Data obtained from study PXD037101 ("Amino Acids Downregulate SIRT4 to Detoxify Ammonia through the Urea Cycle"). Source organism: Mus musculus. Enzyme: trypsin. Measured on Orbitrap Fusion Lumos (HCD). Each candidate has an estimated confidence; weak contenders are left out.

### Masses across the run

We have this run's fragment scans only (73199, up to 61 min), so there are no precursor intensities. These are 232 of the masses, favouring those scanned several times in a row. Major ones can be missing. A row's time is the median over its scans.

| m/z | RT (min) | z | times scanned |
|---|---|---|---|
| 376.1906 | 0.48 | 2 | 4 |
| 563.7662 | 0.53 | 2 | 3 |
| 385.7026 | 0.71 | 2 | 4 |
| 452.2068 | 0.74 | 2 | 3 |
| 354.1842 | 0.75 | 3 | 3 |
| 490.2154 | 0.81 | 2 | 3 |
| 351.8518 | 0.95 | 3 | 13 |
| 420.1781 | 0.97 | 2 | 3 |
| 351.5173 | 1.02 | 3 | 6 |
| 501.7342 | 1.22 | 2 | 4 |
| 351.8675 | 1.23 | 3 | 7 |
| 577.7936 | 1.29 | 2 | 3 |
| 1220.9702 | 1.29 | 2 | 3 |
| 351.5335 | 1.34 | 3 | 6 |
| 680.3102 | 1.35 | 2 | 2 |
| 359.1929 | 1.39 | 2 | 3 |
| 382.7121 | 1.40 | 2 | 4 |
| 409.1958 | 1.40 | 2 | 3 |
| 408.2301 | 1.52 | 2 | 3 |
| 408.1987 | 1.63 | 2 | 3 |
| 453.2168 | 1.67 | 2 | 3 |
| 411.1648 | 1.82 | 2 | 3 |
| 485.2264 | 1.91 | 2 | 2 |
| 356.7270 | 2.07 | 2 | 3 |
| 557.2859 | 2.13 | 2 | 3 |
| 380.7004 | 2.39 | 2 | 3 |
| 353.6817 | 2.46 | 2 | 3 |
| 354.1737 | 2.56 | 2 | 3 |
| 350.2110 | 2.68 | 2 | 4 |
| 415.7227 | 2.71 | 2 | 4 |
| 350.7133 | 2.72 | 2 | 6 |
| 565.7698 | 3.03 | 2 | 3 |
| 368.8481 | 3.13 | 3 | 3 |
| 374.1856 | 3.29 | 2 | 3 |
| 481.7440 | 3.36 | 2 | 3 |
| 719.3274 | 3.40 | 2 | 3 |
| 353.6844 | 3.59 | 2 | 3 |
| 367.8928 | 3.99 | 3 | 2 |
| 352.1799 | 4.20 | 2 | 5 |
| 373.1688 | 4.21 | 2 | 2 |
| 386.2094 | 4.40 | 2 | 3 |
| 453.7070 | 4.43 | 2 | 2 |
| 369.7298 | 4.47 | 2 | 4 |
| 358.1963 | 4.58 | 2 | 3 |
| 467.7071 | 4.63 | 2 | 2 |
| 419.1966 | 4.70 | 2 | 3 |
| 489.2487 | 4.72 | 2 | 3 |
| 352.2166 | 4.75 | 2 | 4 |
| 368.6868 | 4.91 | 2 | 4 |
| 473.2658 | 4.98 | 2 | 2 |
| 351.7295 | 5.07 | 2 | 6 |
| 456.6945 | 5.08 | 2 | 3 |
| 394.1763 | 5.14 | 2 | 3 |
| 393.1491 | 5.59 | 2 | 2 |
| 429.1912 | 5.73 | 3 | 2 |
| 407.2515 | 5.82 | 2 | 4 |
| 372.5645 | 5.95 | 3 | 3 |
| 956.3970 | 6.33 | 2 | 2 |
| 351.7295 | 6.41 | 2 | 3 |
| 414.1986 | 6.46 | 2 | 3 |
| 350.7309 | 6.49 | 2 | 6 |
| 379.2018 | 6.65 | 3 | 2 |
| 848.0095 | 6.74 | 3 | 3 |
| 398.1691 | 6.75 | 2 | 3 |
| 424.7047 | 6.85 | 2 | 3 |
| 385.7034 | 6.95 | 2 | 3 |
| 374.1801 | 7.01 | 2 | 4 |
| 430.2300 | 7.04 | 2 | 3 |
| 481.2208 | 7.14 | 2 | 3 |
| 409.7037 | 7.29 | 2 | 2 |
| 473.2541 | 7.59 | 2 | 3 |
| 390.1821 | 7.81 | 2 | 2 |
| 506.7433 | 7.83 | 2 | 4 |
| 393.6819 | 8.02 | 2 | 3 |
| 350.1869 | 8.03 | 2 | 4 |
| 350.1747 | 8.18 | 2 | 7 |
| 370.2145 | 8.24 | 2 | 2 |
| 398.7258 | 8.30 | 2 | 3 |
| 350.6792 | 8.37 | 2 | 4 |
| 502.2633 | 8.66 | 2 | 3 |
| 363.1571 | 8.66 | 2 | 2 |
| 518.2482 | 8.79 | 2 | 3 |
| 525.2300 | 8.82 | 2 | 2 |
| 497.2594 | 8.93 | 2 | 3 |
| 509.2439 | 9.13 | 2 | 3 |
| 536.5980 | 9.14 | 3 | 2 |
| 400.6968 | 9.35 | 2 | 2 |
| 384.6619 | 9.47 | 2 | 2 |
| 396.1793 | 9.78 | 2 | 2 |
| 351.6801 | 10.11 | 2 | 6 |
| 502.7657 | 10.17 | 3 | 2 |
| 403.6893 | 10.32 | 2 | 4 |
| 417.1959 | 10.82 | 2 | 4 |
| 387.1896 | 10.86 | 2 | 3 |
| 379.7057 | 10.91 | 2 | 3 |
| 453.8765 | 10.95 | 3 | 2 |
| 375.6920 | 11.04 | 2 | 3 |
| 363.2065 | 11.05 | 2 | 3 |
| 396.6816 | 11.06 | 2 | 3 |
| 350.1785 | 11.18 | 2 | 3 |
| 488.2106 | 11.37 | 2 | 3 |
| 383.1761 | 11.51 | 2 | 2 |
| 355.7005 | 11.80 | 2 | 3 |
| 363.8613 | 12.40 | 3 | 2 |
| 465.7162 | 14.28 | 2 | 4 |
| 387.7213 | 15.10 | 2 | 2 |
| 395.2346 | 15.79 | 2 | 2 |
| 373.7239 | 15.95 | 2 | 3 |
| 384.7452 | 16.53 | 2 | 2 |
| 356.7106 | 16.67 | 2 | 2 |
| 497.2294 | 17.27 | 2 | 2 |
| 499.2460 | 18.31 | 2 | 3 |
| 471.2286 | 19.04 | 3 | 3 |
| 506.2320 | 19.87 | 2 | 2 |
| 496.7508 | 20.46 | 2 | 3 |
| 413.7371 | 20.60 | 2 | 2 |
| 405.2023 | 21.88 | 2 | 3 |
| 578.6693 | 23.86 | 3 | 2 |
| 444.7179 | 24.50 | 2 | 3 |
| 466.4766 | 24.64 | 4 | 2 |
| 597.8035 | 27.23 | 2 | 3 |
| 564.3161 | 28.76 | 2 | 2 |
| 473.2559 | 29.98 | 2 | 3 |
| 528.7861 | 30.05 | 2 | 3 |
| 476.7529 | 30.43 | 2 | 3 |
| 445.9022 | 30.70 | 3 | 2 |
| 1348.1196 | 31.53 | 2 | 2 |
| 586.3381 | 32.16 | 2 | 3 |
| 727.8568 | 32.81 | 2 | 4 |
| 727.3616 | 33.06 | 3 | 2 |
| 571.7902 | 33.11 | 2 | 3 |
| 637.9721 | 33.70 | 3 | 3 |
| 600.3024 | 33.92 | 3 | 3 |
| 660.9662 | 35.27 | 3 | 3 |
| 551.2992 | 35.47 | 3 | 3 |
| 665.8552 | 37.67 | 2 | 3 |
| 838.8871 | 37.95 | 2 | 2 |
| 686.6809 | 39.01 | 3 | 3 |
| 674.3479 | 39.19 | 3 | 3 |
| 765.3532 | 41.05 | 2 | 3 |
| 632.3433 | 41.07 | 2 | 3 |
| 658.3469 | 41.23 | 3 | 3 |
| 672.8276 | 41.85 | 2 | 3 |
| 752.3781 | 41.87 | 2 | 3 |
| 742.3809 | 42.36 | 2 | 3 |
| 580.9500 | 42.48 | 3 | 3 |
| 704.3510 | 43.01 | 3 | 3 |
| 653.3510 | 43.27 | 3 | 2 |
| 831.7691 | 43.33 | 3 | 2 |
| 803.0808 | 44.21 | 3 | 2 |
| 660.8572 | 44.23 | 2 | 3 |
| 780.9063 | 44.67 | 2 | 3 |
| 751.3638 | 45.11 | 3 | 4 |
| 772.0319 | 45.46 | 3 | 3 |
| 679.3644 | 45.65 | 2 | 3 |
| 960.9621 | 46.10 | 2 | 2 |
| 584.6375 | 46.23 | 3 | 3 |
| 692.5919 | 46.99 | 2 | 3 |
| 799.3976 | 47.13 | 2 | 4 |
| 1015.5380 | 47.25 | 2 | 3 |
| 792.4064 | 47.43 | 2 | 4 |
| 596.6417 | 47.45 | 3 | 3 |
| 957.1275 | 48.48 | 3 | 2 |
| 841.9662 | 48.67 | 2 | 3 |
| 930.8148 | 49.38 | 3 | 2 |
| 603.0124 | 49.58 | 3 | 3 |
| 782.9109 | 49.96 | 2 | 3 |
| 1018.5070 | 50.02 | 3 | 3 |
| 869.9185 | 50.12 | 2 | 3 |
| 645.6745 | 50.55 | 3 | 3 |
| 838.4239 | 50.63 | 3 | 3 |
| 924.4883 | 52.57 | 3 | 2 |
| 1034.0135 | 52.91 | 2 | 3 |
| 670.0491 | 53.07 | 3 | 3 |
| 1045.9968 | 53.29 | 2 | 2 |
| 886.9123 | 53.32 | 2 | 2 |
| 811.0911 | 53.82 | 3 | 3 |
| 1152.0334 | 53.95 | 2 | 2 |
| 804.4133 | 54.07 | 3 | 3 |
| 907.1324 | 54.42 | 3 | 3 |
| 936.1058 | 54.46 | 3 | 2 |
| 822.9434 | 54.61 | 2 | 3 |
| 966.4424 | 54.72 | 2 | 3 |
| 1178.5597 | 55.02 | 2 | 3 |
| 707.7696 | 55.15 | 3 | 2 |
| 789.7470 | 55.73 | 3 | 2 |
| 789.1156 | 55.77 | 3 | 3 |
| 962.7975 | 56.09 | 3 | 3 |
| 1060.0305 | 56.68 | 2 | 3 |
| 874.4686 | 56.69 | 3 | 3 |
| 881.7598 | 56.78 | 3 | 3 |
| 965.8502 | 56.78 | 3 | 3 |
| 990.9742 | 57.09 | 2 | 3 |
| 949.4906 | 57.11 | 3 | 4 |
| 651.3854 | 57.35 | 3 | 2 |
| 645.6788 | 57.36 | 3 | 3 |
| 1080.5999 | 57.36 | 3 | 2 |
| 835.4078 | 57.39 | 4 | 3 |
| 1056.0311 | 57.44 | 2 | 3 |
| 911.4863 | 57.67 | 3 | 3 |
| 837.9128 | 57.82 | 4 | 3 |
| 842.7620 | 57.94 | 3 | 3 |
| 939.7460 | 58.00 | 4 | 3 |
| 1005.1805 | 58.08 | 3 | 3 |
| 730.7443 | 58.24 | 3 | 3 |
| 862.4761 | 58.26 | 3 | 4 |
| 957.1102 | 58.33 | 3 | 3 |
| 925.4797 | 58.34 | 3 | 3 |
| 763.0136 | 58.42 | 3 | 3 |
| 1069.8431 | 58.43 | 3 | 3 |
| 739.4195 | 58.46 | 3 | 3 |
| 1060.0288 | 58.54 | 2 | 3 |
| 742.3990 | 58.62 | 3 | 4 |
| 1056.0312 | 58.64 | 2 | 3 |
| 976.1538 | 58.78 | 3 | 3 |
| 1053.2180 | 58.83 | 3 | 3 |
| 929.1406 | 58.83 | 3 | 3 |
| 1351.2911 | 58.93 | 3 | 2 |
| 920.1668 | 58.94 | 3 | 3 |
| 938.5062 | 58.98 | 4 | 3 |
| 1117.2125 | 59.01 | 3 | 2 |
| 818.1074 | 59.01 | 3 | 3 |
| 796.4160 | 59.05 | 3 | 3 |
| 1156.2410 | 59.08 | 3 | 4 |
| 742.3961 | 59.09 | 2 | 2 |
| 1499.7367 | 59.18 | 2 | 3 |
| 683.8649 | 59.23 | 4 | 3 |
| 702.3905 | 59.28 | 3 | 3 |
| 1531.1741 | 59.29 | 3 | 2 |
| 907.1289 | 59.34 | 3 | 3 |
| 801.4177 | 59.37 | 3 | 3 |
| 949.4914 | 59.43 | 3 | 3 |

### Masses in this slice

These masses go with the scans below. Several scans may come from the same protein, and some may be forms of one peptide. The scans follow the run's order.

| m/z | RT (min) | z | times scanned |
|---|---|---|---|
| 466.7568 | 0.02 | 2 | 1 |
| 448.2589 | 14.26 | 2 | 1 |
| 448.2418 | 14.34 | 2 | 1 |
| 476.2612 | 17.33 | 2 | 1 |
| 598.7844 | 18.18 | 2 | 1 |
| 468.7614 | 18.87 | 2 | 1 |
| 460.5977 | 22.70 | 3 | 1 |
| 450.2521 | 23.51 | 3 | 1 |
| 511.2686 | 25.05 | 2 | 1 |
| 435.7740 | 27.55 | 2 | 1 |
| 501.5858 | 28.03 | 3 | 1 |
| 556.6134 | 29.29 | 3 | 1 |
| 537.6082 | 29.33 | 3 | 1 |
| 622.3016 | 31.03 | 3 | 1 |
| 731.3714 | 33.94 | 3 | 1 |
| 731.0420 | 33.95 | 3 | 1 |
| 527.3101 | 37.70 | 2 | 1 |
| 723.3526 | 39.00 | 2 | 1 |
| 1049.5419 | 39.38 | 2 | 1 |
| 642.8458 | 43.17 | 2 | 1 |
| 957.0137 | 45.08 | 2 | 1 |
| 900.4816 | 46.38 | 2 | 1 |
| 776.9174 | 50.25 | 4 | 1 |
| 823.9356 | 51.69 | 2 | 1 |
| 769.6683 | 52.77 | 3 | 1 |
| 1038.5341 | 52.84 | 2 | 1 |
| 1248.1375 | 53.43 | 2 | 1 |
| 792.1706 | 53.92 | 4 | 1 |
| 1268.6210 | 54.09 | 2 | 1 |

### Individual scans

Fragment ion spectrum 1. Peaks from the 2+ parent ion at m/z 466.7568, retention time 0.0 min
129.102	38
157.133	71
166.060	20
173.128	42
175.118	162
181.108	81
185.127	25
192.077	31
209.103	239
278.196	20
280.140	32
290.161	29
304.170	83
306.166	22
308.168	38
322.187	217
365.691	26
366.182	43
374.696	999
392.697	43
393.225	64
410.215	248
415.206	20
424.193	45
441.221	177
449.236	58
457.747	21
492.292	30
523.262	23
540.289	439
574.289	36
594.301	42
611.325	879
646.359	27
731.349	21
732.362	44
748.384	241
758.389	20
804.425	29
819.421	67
Putative peptide: LAHAVHER (99%)
From: Acyl-coenzyme A thioesterase 1 (Acot1, O55137)
Peak assignments: a2 157.133, y1 175.118, internal-AH-CO 181.108, b2 185.127, internal-AH 209.103, internal-AHA 280.140, y5^2+ 306.166, b3 322.187, y6-H2O^2+ 365.691, y6-NH3^2+ 366.182, y6^2+ 374.696, b4 393.225, y7^2+ 410.215, y3-NH3 424.193, y3 441.221, prec-H2O^2+ 457.747, b5 492.292, y4-NH3 523.262, y4 540.289, y5-NH3 594.301, y5 611.325, y6 748.384, b7 758.389, y7 819.421

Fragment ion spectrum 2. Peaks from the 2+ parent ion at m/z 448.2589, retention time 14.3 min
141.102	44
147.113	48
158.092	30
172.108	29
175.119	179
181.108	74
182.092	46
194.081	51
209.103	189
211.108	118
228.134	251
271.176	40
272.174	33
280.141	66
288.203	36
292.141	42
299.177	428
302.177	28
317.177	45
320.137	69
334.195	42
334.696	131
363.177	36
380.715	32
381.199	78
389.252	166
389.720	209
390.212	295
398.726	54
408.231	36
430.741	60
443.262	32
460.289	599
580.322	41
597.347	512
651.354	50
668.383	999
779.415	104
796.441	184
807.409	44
Putative peptide: VQAHATLR (99%)
From: Dihydropyrimidine dehydrogenase [NADP(+)] (Dpyd, Q8CHR6)
Peak assignments: y1-NH3 158.092, y1 175.119, internal-AH-CO 181.108, internal-AH 209.103, b2-NH3 211.108, b2 228.134, a3 271.176, internal-AHA 280.141, y2 288.203, y6^2+ 334.696, y3 389.252, y7-H2O^2+ 389.720, y7-NH3^2+ 390.212, y7^2+ 398.726, y4-NH3 443.262, y4 460.289, y5-NH3 580.322, y5 597.347, y6-NH3 651.354, y6 668.383, y7-NH3 779.415, y7 796.441

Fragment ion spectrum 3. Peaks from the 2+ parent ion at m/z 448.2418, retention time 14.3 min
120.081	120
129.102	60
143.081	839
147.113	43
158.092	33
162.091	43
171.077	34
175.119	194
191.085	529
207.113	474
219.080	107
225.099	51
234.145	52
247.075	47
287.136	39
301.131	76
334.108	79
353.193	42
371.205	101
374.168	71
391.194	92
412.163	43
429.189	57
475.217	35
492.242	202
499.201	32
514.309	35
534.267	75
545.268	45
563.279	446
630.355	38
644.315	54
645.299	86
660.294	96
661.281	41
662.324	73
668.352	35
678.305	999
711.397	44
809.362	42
Putative peptide: GQSTHLPR (85%)
From: Inverted formin-2 (Inf2, Q0GNC1)
Peak assignments: a2 158.092, y1 175.119, b4 374.168

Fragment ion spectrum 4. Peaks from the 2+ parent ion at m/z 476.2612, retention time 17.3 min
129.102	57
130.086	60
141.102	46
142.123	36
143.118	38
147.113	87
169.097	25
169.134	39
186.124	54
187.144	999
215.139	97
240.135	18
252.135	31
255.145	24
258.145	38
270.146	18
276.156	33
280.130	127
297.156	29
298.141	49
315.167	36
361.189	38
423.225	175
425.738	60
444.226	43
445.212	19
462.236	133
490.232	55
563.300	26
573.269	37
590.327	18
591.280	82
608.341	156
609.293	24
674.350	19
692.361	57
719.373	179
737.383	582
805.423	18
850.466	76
Putative peptide: TIEK(cam)FEK (75%)
From: Elongation factor 1-alpha 1 (Eef1a1, P10126) (or a close relative), if the peptide is right
Peak assignments: y1-H2O 129.102, y1-NH3 130.086, y1 147.113, a2 187.144, b2 215.139, y2-H2O 258.145, y2 276.156, internal-EK(cam)-H2O 297.156, internal-EK(cam) 315.167, y3 423.225, y6^2+ 425.738, internal-EK(cam)F-H2O 444.226, internal-EK(cam)F 462.236, y4-H2O 590.327, internal-EK(cam)FE 591.280, y4 608.341, y5-H2O 719.373, y5 737.383, y6 850.466

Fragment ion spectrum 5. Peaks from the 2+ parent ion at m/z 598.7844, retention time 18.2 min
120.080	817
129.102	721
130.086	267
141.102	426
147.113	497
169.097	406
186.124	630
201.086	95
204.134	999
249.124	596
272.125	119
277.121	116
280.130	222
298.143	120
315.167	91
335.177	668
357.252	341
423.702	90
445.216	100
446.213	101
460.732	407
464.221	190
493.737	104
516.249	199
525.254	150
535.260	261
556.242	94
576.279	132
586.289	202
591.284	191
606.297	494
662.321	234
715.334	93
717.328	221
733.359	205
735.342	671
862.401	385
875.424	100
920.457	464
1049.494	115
Putative peptide: FEK(cam)EAAEMGK (75%)
From: Elongation factor 1-alpha 1 (Eef1a1, P10126) (or a close relative), if the peptide is right
Peak assignments: immonium F 120.080, y1-H2O 129.102, y1-NH3 130.086, y1 147.113, y2-H2O 186.124, y2 204.134, a2 249.124, internal-EAA 272.125, b2 277.121, internal-EK(cam) 315.167, y3 335.177, b3-NH3 445.216, y4-H2O 446.213, y8^2+ 460.732, y4 464.221, y9-H2O^2+ 516.249, y9^2+ 525.254, y5 535.260, b4 591.284, y6 606.297, b5 662.321, y7-H2O 717.328, b6 733.359, y7 735.342, b7 862.401, y8 920.457, y9 1049.494

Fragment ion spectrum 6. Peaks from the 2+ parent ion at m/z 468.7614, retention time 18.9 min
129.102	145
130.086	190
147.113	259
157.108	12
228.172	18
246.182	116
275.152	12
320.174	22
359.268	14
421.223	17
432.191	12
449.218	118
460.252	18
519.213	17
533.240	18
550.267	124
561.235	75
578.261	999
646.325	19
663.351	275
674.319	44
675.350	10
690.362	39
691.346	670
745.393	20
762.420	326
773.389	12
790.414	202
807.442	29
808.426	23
Putative peptide: RYEEIVK (99%)
From: Elongation factor 1-alpha 1 (Eef1a1, P10126)
Peak assignments: y1-H2O 129.102, y1-NH3 130.086, y1 147.113, y2-H2O 228.172, y2 246.182, b2 320.174, y3 359.268, a3 421.223, b3-NH3 432.191, b3 449.218, prec-NH3^2+ 460.252, a4 550.267, b4-NH3 561.235, b4 578.261, a5 663.351, b5-NH3 674.319, b5 691.346, a6 762.420, b6-NH3 773.389, b6 790.414

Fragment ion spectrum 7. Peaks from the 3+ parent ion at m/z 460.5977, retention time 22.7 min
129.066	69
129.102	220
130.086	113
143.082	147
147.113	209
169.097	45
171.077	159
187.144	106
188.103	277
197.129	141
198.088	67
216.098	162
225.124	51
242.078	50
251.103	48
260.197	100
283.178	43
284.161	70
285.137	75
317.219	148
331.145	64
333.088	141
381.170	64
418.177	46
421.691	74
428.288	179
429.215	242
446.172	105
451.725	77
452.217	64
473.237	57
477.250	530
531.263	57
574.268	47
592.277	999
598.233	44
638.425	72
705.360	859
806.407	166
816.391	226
Putative peptide: HFNSQKPIPAIK (90%)
From: Dihydropyrimidine dehydrogenase [NADP(+)] (Dpyd, Q8CHR6)
Peak assignments: y1-H2O 129.102, y1-NH3 130.086, y1 147.113, y2 260.197, b2 285.137, b3-H2O 381.170, y4 428.288, y6 638.425

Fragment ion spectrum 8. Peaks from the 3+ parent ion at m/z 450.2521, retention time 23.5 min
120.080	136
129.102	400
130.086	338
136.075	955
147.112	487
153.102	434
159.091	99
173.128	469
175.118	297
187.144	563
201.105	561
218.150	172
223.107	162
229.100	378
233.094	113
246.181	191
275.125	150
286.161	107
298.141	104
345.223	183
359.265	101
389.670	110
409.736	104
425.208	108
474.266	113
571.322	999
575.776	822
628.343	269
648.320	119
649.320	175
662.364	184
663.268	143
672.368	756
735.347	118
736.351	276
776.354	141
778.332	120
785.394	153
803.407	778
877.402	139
Putative peptide: TLHHEC(cam)VILVK (99%)
From: ADP-sugar pyrophosphatase (Nudt5, Q9JKX6)
Peak assignments: y1-H2O 129.102, y1-NH3 130.086, y1 147.112, a2 187.144, y2 246.181, y3 359.265, b6^2+ 389.670, b6 778.332, b7 877.402

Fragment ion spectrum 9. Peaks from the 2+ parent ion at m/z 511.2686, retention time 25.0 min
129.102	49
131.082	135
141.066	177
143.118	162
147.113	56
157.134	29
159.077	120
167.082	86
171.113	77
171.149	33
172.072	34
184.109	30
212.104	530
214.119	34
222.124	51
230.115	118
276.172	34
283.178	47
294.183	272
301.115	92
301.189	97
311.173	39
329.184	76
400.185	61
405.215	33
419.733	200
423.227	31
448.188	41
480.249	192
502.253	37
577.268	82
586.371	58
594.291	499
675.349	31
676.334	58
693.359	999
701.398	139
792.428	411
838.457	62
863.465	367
Putative peptide: GTAVVNGEFK (99%)
From: Thioredoxin-dependent peroxide reductase, mitochondrial (Prdx3, P20108)
Peak assignments: y1-H2O 129.102, a2 131.082, b2-H2O 141.066, internal-AV-CO 143.118, y1 147.113, b2 159.077, internal-AV 171.113, internal-NG 172.072, b3-H2O 212.104, internal-VN 214.119, b3 230.115, y2-H2O 276.172, y2 294.183, internal-NGE 301.115, a4 301.189, b4-H2O 311.173, b4 329.184, internal-VNGE 400.185, y3-H2O 405.215, y3 423.227, internal-NGEF 448.188, y4 480.249, y5-NH3 577.268, y5 594.291, y6-H2O 675.349, y6-NH3 676.334, y6 693.359, y7 792.428, y8 863.465

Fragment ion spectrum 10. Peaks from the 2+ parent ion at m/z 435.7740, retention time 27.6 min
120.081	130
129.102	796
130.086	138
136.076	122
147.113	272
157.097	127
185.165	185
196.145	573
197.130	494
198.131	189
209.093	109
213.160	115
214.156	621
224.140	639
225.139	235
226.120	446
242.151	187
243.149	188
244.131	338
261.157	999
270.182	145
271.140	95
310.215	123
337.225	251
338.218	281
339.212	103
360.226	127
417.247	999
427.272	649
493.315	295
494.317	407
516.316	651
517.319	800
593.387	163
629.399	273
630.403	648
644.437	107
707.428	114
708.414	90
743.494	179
Putative peptide: QLIVGVNK (75%); alternatively QILVGVNK (25%)
From: Elongation factor 1-alpha 1 (Eef1a1, P10126) (or a close relative)
Peak assignments under the best match: y1-H2O 129.102, y1-NH3 130.086, y1 147.113, internal-VG 157.097, internal-IV-CO 185.165, internal-IV 213.160, a2 214.156, b2-H2O 224.140, b2 242.151, y2-NH3 244.131, y2 261.157, internal-IVG 270.182, internal-GVN 271.140, b3-H2O 337.225, y3 360.226, y4 417.247, b5-H2O 493.315, y5 516.316, y6 629.399

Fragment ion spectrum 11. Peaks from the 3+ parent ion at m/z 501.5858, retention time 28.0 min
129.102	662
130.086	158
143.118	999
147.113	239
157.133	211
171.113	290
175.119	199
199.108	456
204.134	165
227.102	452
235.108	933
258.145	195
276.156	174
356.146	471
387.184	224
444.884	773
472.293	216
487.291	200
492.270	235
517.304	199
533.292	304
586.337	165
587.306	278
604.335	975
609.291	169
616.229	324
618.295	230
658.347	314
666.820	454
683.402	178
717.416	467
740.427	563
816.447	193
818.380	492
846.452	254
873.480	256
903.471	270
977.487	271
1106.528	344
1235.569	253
Putative peptide: AVPEEMELAKEEK (99%)
From: Dihydropyrimidine dehydrogenase [NADP(+)] (Dpyd, Q8CHR6)
Peak assignments: y1-H2O 129.102, y1-NH3 130.086, a2 143.118, y1 147.113, b2 171.113, internal-PE-CO 199.108, internal-PE 227.102, y2-H2O 258.145, y2 276.156, internal-PEE 356.146, y3-H2O 387.184, y11^3+ 444.884, y4 533.292, y5-NH3 587.306, y5 604.335, y10-H2O^2+ 609.291, internal-PEEME 616.229, y10^2+ 618.295, y11^2+ 666.820, y6 717.416, y7 846.452, y8 977.487, y9 1106.528, y10 1235.569

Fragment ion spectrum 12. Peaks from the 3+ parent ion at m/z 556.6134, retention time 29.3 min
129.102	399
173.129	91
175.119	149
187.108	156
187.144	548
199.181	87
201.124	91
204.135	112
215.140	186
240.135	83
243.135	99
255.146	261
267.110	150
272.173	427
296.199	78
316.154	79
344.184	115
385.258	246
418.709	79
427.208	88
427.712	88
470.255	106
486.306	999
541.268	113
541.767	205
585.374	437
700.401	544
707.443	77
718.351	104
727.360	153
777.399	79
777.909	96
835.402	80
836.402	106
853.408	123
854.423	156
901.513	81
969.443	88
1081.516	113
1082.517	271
Putative peptide: TIEKFEK(cam)EAAEMGK (15%); alternatively TIEK(cam)FEKEAAEMGK (10%)
From: Elongation factor 1-alpha 1 (Eef1a1, P10126) (or a close relative), if the peptide is right
Peak assignments under the best match: y1-H2O 129.102, y2-NH3 187.108, a2 187.144, y2 204.135, b2 215.140, b3 344.184, y12-H2O^2+ 718.351, y12^2+ 727.360

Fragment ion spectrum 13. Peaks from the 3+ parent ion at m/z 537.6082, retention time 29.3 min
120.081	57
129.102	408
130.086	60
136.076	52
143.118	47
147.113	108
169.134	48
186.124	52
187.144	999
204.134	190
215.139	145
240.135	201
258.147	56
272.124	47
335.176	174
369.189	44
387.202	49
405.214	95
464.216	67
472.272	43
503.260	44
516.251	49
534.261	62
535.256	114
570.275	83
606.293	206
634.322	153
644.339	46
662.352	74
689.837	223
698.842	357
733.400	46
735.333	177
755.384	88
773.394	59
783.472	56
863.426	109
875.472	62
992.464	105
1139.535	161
Putative peptide: TIEKFEKEAAEMGK (99%)
From: Elongation factor 1-alpha 1 (Eef1a1, P10126) (or a close relative)
Peak assignments: immonium F 120.081, y1-H2O 129.102, y1-NH3 130.086, y1 147.113, y2-H2O 186.124, a2 187.144, y2 204.134, b2 215.139, internal-EK-H2O 240.135, internal-EK 258.147, internal-EAA 272.124, y3 335.176, internal-EKF-H2O 387.202, internal-EKF 405.214, y4 464.216, b4 472.272, b8^2+ 503.260, y5 535.256, y10^2+ 570.275, y6 606.293, y11^2+ 634.322, y12-H2O^2+ 689.837, y12^2+ 698.842, y7 735.333, y13^2+ 755.384, y8 863.426, y9 992.464, y10 1139.535

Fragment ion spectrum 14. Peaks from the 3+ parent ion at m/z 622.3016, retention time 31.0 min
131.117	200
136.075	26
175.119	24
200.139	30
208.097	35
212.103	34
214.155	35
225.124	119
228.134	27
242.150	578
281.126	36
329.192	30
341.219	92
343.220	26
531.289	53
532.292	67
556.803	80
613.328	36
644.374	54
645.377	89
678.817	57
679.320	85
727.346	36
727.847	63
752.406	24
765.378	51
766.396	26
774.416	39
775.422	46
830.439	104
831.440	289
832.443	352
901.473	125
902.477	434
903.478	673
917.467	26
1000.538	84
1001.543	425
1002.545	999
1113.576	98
Putative peptide: NPSLPPPEHMPEAYSAK (90%)
From: Dihydropyrimidine dehydrogenase [NADP(+)] (Dpyd, Q8CHR6)
Peak assignments: immonium Y 136.075, y2-H2O 200.139, b2 212.103, b3-H2O 281.126, y12^2+ 678.817, y12^2+ M+1 679.320, y13^2+ 727.346, y13^2+ M+1 727.847, y7 765.378
Probable second peptide in the scan: LQVAGEITTGPR [z=2] - y1 175.119, b2 242.150, y3 329.192, b3 341.219, y5 531.289, y6 644.374, y8 830.439, y9 901.473, y10 1000.538

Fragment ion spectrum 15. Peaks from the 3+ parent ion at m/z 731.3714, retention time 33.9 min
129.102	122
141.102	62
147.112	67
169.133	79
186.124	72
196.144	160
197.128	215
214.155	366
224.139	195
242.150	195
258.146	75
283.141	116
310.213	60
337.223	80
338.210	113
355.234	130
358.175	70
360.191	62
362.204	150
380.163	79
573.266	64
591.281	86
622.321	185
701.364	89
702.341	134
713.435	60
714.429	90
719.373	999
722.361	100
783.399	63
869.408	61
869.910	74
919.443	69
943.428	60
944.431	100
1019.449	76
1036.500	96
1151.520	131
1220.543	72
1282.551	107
Putative peptide: QLIVGVNK(cm)MDSTEPPYSQK (70%)
From: Elongation factor 1-alpha 1 (Eef1a1, P10126), if the peptide is right
Peak assignments: y1-H2O 129.102, y1 147.112, a2 214.155, b2-H2O 224.139, b2 242.150, y2-NH3 258.146, b3-H2O 337.223, b3-NH3 338.210, b3 355.234, internal-PPY 358.175, y6^2+ 360.191, y3 362.204, internal-PPYSQ 573.266, y5 622.321, y6-H2O 701.364, y6-NH3 702.341, y6 719.373, y15^2+ 869.910, y16^2+ 919.443, y9 1036.500, y10 1151.520, y11 1282.551

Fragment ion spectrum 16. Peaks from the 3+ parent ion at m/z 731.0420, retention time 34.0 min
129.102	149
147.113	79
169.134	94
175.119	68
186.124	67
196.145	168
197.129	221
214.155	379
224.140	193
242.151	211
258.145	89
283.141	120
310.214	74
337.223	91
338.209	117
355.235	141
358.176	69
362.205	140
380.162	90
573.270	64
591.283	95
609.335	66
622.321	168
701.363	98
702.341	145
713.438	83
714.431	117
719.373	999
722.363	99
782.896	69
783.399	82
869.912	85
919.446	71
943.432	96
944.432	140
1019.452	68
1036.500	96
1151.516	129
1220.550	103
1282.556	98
Putative peptide: QLIVGVNK(cam)MDSTEPPYSQK (70%)
From: Elongation factor 1-alpha 1 (Eef1a1, P10126), if the peptide is right
Peak assignments: y1-H2O 129.102, y1 147.113, a2 214.155, b2-H2O 224.140, b2 242.151, y2-NH3 258.145, b3-H2O 337.223, b3-NH3 338.209, b3 355.235, internal-PPY 358.176, y3 362.205, internal-PPYSQ 573.270, y5 622.321, y6-H2O 701.363, y6-NH3 702.341, y6 719.373, y9 1036.500, y10 1151.516, y11 1282.556

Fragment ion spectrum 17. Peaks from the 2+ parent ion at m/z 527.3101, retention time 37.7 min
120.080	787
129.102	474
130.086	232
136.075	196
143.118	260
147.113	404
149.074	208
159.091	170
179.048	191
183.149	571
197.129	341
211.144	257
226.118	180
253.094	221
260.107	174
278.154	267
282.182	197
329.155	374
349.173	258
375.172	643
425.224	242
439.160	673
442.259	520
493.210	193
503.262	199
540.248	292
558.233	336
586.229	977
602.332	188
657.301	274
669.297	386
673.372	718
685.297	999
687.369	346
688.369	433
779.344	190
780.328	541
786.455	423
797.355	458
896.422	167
Putative peptide: GLPLAVKPVC(cam) (99%)
From: Dihydropyrimidine dehydrogenase [NADP(+)] (Dpyd, Q8CHR6)
Peak assignments: a2 143.118, y1 179.048, y2-H2O 260.107, internal-PLA 282.182, y3 375.172, y8^2+ 442.259, y4 503.262, y5 602.332, y6 673.372, y7 786.455

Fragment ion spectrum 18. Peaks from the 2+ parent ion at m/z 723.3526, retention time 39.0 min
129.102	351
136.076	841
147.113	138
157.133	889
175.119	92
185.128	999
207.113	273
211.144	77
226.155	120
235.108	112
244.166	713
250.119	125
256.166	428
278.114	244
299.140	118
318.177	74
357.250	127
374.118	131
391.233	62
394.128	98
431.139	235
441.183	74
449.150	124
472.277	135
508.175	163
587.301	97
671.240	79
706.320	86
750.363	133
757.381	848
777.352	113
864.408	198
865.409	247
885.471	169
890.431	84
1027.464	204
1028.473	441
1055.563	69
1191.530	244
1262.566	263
Putative peptide: ALAYYNYDDLPK (99%)
From: Acyl-coenzyme A thioesterase 1 (Acot1, O55137) (or a close relative)
Peak assignments: y1-H2O 129.102, immonium Y 136.076, y1 147.113, a2 157.133, b2 185.128, internal-AY-CO 207.113, internal-LP 211.144, y2-H2O 226.155, internal-AY 235.108, y2 244.166, internal-YN-CO 250.119, b3 256.166, internal-YN 278.114, y3 357.250, y4 472.277, y5 587.301, y6 750.363, y7 864.408, y8 1027.464

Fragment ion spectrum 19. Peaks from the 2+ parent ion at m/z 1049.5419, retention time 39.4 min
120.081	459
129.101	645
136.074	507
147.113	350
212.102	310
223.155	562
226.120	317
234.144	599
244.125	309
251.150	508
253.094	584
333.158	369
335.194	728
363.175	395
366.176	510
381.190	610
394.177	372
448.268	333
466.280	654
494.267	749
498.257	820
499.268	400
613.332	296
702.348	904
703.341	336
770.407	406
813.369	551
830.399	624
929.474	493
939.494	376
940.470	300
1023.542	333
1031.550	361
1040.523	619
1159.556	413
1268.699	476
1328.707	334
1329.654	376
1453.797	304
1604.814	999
Putative peptide: KDHIFQGLTQ(deam)VQGFYTSK (85%)
From: Dihydropyrimidine dehydrogenase [NADP(+)] (Dpyd, Q8CHR6)
Peak assignments: immonium F 120.081, y1-H2O 129.101, immonium Y 136.074, y1 147.113, internal-HI-CO 223.155, b2-H2O 226.120, y2 234.144, b2 244.125, internal-HI 251.150, internal-DH 253.094, y3 335.194, b3-H2O 363.175, internal-DHI 366.176, b3 381.190, b4 494.267, y4 498.257, y6 702.348, y7-NH3 813.369, y7 830.399, y8 929.474, b8 939.494, b9-NH3 1023.542, prec-H2O^2+ 1040.523, y10 1159.556, y12 1329.654, y14 1604.814

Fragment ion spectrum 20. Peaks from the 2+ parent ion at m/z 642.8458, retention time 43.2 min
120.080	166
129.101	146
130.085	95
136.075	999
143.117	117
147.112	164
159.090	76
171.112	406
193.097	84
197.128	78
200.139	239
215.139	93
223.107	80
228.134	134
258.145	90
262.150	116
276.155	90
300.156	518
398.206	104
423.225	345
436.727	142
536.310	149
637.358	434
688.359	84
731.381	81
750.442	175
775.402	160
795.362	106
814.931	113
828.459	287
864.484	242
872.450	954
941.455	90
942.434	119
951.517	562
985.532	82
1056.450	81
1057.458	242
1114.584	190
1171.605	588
Putative peptide: LGYSNITIFEK (99%)
From: Dihydropyrimidine dehydrogenase [NADP(+)] (Dpyd, Q8CHR6)
Peak assignments: immonium F 120.080, y1-H2O 129.101, y1-NH3 130.085, immonium Y 136.075, a2 143.117, y1 147.112, b2 171.112, internal-IT-H2O 197.128, internal-NI-CO 200.139, internal-IT 215.139, internal-NI 228.134, y2-H2O 258.145, y2 276.155, y3 423.225, y4 536.310, y5 637.358, b7-H2O 731.381, y6 750.442, y7 864.484, y8 951.517, y9 1114.584, y10 1171.605

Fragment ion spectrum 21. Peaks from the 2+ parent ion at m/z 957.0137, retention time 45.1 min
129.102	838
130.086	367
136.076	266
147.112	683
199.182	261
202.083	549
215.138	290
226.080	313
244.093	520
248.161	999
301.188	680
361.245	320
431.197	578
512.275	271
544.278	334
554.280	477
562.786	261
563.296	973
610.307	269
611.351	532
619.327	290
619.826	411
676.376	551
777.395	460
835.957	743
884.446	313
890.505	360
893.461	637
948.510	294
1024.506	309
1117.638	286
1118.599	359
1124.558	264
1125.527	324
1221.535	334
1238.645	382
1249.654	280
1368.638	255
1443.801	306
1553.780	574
Putative peptide: KN(deam)GGLGHMNITLLSDITK (50%)
From: Thioredoxin-dependent peroxide reductase, mitochondrial (Prdx3, P20108), if the peptide is right
Peak assignments: y1-H2O 129.102, y1-NH3 130.086, y1 147.112, y2 248.161, y3 361.245, b11^2+ 562.786, y5 563.296, b12-H2O^2+ 610.307, b12^2+ 619.327, b12^2+ M+1 619.826, y6 676.376, y17-NH3^2+ 884.446, y8 890.505, prec-NH3^2+ 948.510, y10 1117.638, b11 1124.558

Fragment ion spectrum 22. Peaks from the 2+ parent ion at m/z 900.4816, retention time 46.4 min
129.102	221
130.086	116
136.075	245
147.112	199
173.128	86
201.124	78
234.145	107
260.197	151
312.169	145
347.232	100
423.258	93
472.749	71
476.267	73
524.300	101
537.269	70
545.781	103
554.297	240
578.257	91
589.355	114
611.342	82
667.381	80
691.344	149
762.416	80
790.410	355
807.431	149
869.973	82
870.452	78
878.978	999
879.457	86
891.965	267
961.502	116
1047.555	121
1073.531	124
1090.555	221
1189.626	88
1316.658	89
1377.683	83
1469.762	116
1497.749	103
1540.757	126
Relative to scan 6, the neutral mass is about 863.44 Da heavier. Shared peaks include that scan's b4, b5, b6 and y1.
Putative peptide: RYEEIVK(carb)EVSTYIK (90%)
From: Elongation factor 1-alpha 1 (Eef1a1, P10126)
Peak assignments: y1-H2O 129.102, y1-NH3 130.086, immonium Y 136.075, y1 147.112, y2 260.197, y3 423.258, b7-NH3^2+ 472.749, y4 524.300, b8-NH3^2+ 537.269, b8^2+ 545.781, b4 578.257, y5 611.342, y11-H2O^2+ 667.381, b5 691.344, a6 762.416, b6 790.410, prec-NH3^2+ 891.965, b7 961.502, b8-NH3 1073.531, b8 1090.555, b9 1189.626, b11 1377.683, b12 1540.757

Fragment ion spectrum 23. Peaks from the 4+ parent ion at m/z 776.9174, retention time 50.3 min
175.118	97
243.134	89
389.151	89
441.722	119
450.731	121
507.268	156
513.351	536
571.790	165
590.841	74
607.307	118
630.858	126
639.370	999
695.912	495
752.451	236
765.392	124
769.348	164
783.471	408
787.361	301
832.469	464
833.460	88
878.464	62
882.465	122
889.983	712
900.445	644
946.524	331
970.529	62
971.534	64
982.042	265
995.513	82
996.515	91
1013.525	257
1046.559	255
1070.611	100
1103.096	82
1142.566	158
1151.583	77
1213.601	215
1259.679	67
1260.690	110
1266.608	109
Putative peptide: KDGSASGT(-h2o)TLLEALDC(cam)ILPPTRPTDKPLR (20%); alternatively KDGSASGTT(-h2o)LLEALDC(cam)ILPPTRPTDKPLR (20%); alternatively KD(-h2o)GSASGTTLLEALDC(cam)ILPPTRPTDKPLR (15%); alternatively KDGSAS(-h2o)GTTLLEALDC(cam)ILPPTRPTDKPLR (15%)
From: Elongation factor 1-alpha 1 (Eef1a1, P10126), if the peptide is right
Peak assignments under the best match: y1 175.118, internal-LE 243.134, internal-LDC(cam) 389.151, b10-H2O^2+ 441.722, b10^2+ 450.731, b11^2+ 507.268, y4 513.351, b12^2+ 571.790, y10^2+ 590.841, b13^2+ 607.307, y11-NH3^2+ 630.858, y11^2+ 639.370, y12^2+ 695.912, y13^2+ 752.451, b9-H2O 769.348, b9 787.361, y14^2+ 832.469, y15^2+ 889.983, b10 900.445, y16^2+ 946.524, y17^2+ 982.042, b11-H2O 995.513, b11-H2O M+1 996.515, b11 1013.525, y18^2+ 1046.559, y19^2+ 1103.096, b12 1142.566, b13 1213.601, y11-NH3 1260.690

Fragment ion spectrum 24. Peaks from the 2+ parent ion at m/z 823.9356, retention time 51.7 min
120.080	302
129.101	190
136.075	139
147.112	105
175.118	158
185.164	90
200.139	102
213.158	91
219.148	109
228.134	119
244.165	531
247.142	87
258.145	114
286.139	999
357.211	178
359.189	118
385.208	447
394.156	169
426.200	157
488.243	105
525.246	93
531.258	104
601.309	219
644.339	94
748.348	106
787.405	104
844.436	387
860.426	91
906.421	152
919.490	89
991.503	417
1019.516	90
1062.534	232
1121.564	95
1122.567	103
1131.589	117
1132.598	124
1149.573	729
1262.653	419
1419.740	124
Putative peptide: ADVVISAFGSVLEDPK (99%)
From: Dihydropyrimidine dehydrogenase [NADP(+)] (Dpyd, Q8CHR6)
Peak assignments: immonium F 120.080, y1-H2O 129.101, y1 147.112, internal-VI-CO 185.164, internal-VI 213.158, y2 244.165, a3 258.145, b3 286.139, a4 357.211, y3 359.189, b4 385.208, y4 488.243, y5 601.309, y7 787.405, y8 844.436, y9 991.503, y10 1062.534, y11-H2O 1131.589, y11-H2O M+1 1132.598, y11 1149.573, y12 1262.653

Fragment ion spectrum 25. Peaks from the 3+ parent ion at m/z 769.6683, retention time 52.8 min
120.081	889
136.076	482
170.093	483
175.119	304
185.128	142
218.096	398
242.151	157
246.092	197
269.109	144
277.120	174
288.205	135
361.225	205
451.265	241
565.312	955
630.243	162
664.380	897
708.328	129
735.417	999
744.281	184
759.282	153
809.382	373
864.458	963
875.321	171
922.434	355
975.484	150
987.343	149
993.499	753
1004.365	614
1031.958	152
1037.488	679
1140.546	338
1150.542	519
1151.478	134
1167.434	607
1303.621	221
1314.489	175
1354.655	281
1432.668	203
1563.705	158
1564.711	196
Putative peptide: NMETMHMEYFEEAVNYLR (99%)
From: Acyl-coenzyme A thioesterase 1 (Acot1, O55137)
Peak assignments: immonium F 120.081, immonium Y 136.076, y1 175.119, a2 218.096, b2 246.092, internal-MH 269.109, internal-FE 277.120, y2 288.205, y3 451.265, y4 565.312, y5 664.380, y11-NH3^2+ 708.328, y6 735.417, b6 744.281, y7 864.458, b7 875.321, y8-H2O 975.484, b8-NH3 987.343, y8 993.499, b8 1004.365, y9 1140.546, b9 1167.434, y10 1303.621, b10 1314.489, y11 1432.668, y12 1563.705, y12 M+1 1564.711

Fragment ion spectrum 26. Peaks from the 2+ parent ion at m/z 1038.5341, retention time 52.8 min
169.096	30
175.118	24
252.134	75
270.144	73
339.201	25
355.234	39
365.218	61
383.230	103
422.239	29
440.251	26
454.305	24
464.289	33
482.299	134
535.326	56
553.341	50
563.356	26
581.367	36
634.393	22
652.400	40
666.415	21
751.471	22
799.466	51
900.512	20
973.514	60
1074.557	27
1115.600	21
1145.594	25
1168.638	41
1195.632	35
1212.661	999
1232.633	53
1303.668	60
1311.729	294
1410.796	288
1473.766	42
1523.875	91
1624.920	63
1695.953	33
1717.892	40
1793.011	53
Putative peptide: FPNPFGLASATPATSTPMIR (90%)
From: Dihydropyrimidine dehydrogenase [NADP(+)] (Dpyd, Q8CHR6)
Peak assignments: y1 175.118, y9 973.514, y10 1074.557, y11 1145.594, y12 1232.633, y13 1303.668, y15 1473.766, y17 1717.892
Probable second peptide in the scan: LGIPATIVVPNTTPALTIER [z=2] - b7 666.415, y7 799.466, y8 900.512, y10 1115.600, y11 1212.661, y12 1311.729, y13 1410.796, y14 1523.875, y15 1624.920, y16 1695.953, y17 1793.011

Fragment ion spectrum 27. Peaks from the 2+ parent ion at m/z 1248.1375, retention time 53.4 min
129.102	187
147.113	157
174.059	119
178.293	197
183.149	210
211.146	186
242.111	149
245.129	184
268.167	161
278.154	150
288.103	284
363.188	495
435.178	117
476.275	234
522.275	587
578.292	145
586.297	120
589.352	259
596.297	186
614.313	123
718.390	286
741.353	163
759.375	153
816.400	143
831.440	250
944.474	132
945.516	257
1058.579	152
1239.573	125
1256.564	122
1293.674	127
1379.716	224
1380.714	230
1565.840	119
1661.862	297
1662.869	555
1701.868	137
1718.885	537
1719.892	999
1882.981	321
Putative peptide: GTTSGPLYGPGQSSFLNIELISEK (90%)
From: Dihydropyrimidine dehydrogenase [NADP(+)] (Dpyd, Q8CHR6)
Peak assignments: y1-H2O 129.102, y1 147.113, b3-H2O 242.111, y3 363.188, y4 476.275, y5 589.352, b7-H2O 596.297, b7 614.313, y6 718.390, b8-H2O 759.375, b9-H2O 816.400, y15^2+ 831.440, y8 945.516, y12 1379.716, y12 M+1 1380.714, y15 1661.862, y15 M+1 1662.869, y16-NH3 1701.868, y16 1718.885, y16 M+1 1719.892

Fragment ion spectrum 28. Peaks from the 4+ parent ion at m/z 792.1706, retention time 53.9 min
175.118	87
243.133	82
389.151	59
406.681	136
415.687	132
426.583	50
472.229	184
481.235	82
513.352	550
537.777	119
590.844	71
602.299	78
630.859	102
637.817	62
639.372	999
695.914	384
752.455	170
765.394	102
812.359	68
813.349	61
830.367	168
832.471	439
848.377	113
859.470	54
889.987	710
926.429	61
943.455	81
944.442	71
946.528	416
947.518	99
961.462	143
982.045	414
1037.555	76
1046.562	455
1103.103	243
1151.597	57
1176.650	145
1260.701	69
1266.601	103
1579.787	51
Putative peptide: K(carb)DGSASGTTLLEALDC(cam)ILPPTRPTDKPLR (65%); alternatively (carb)-KDGSASGTTLLEALDC(cam)ILPPTRPTDKPLR (15%)
From: Elongation factor 1-alpha 1 (Eef1a1, P10126), if the peptide is right
Peak assignments under the best match: y1 175.118, internal-LE 243.133, internal-LDC(cam) 389.151, b9-H2O^2+ 415.687, y11^3+ 426.583, b10-H2O^2+ 472.229, b10^2+ 481.235, y4 513.352, b11^2+ 537.777, y10^2+ 590.844, b12^2+ 602.299, y11-NH3^2+ 630.859, b13^2+ 637.817, y11^2+ 639.372, y12^2+ 695.914, y13^2+ 752.455, b9-H2O 830.367, y14^2+ 832.471, b9 848.377, y15^2+ 889.987, b10-H2O 943.455, b10-NH3 944.442, y16^2+ 946.528, b10 961.462, y17^2+ 982.045, y18-H2O^2+ 1037.555, y18^2+ 1046.562, y19^2+ 1103.103, y22^2+ 1260.701

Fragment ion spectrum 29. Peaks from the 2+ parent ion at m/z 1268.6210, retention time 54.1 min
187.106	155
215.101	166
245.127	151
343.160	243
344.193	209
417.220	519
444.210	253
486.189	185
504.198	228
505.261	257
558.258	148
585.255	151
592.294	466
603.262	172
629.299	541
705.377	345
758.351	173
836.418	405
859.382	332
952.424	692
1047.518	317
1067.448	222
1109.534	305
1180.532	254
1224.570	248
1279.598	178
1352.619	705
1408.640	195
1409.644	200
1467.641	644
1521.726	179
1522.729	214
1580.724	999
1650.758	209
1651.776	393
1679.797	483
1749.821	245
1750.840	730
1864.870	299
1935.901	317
Putative peptide: DVQTPFVVELEVLDGHEPDGGQR (99%)
From: Acyl-coenzyme A thioesterase 1 (Acot1, O55137) (or a close relative)
Peak assignments: a2 187.106, b2 215.101, b3 343.160, y4 417.220, b4 444.210, y6 629.299, y7 758.351, y9 952.424, y10 1067.448, y11 1180.532, y12 1279.598, y13 1408.640, y13 M+1 1409.644, y14 1521.726, y14 M+1 1522.729, y15 1650.758, y16 1749.821

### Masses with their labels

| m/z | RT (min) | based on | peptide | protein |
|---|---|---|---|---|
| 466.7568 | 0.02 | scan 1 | LAHAVHER | Acot1 |
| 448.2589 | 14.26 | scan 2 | VQAHATLR | Dpyd |
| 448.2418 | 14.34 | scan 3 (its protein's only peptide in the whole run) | GQSTHLPR | Inf2 (rests on one peptide) |
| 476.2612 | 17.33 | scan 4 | TIEK(cam)FEK (uncertain) | Eef1a1 (or a close relative), if the peptide is right |
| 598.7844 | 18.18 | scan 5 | FEK(cam)EAAEMGK (uncertain) | Eef1a1 (or a close relative), if the peptide is right |
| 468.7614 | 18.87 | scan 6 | RYEEIVK | Eef1a1 |
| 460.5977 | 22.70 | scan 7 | HFNSQKPIPAIK | Dpyd |
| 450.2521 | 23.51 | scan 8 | TLHHEC(cam)VILVK | Nudt5 |
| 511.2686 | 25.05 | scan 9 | GTAVVNGEFK | Prdx3 |
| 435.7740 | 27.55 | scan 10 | QLIVGVNK (I or L uncertain) | Eef1a1 (or a close relative) |
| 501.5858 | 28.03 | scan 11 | AVPEEMELAKEEK | Dpyd |
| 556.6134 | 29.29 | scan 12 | TIEKFEK(cam)EAAEMGK (only a guess) | Eef1a1 (or a close relative), if the peptide is right |
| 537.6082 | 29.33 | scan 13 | TIEKFEKEAAEMGK | Eef1a1 (or a close relative) |
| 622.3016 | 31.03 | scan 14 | NPSLPPPEHMPEAYSAK | Dpyd |
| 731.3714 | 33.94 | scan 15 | QLIVGVNK(cm)MDSTEPPYSQK (uncertain) | Eef1a1, if the peptide is right |
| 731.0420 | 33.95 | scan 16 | QLIVGVNK(cam)MDSTEPPYSQK (uncertain) | Eef1a1, if the peptide is right |
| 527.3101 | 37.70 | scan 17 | GLPLAVKPVC(cam) | Dpyd |
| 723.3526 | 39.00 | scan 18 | ALAYYNYDDLPK | Acot1 (or a close relative) |
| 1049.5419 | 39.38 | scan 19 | KDHIFQGLTQ(deam)VQGFYTSK | Dpyd |
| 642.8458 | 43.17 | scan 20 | LGYSNITIFEK | Dpyd |
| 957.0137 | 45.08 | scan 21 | KN(deam)GGLGHMNITLLSDITK (uncertain) | Prdx3, if the peptide is right |
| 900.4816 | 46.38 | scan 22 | RYEEIVK(carb)EVSTYIK | Eef1a1 |
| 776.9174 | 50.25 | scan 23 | KDGSASGT(-h2o)TLLEALDC(cam)ILPPTRPTDKPLR (only a guess) | Eef1a1, if the peptide is right |
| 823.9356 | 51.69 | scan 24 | ADVVISAFGSVLEDPK | Dpyd |
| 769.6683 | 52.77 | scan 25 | NMETMHMEYFEEAVNYLR | Acot1 |
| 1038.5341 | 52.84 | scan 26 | FPNPFGLASATPATSTPMIR | Dpyd |
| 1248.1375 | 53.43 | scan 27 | GTTSGPLYGPGQSSFLNIELISEK | Dpyd |
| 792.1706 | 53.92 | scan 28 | K(carb)DGSASGTTLLEALDC(cam)ILPPTRPTDKPLR (uncertain) | Eef1a1, if the peptide is right |
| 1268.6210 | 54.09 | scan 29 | DVQTPFVVELEVLDGHEPDGGQR | Acot1 (or a close relative) |

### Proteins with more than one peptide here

- Scans 1, 18, 25 and 29: 4 peptides of Acyl-coenzyme A thioesterase 1 (Acot1, O55137). These scans cover residues 97-127 and 187-216 of its 419 residues. 2 of the peptides could also come from a close relative.
- Scans 2, 7, 11, 14, 17, 19, 20, 24, 26 and 27: 10 peptides of Dihydropyrimidine dehydrogenase [NADP(+)] (Dpyd, Q8CHR6). These scans cover residues 22-29, 173-189, 209-219, 290-307, 372-384, 431-446, 542-561, 593-616, 911-922 and 1016-1025 of its 1025 residues.
- Scans 6, 10, 13 and 22: 4 peptides of Elongation factor 1-alpha 1 (Eef1a1, P10126). These scans cover residues 38-51, 147-154 and 166-179 of its 462 residues. 2 of the peptides could also come from a close relative. Scans 4, 5, 12, 15, 16, 23 and 28 may belong here too.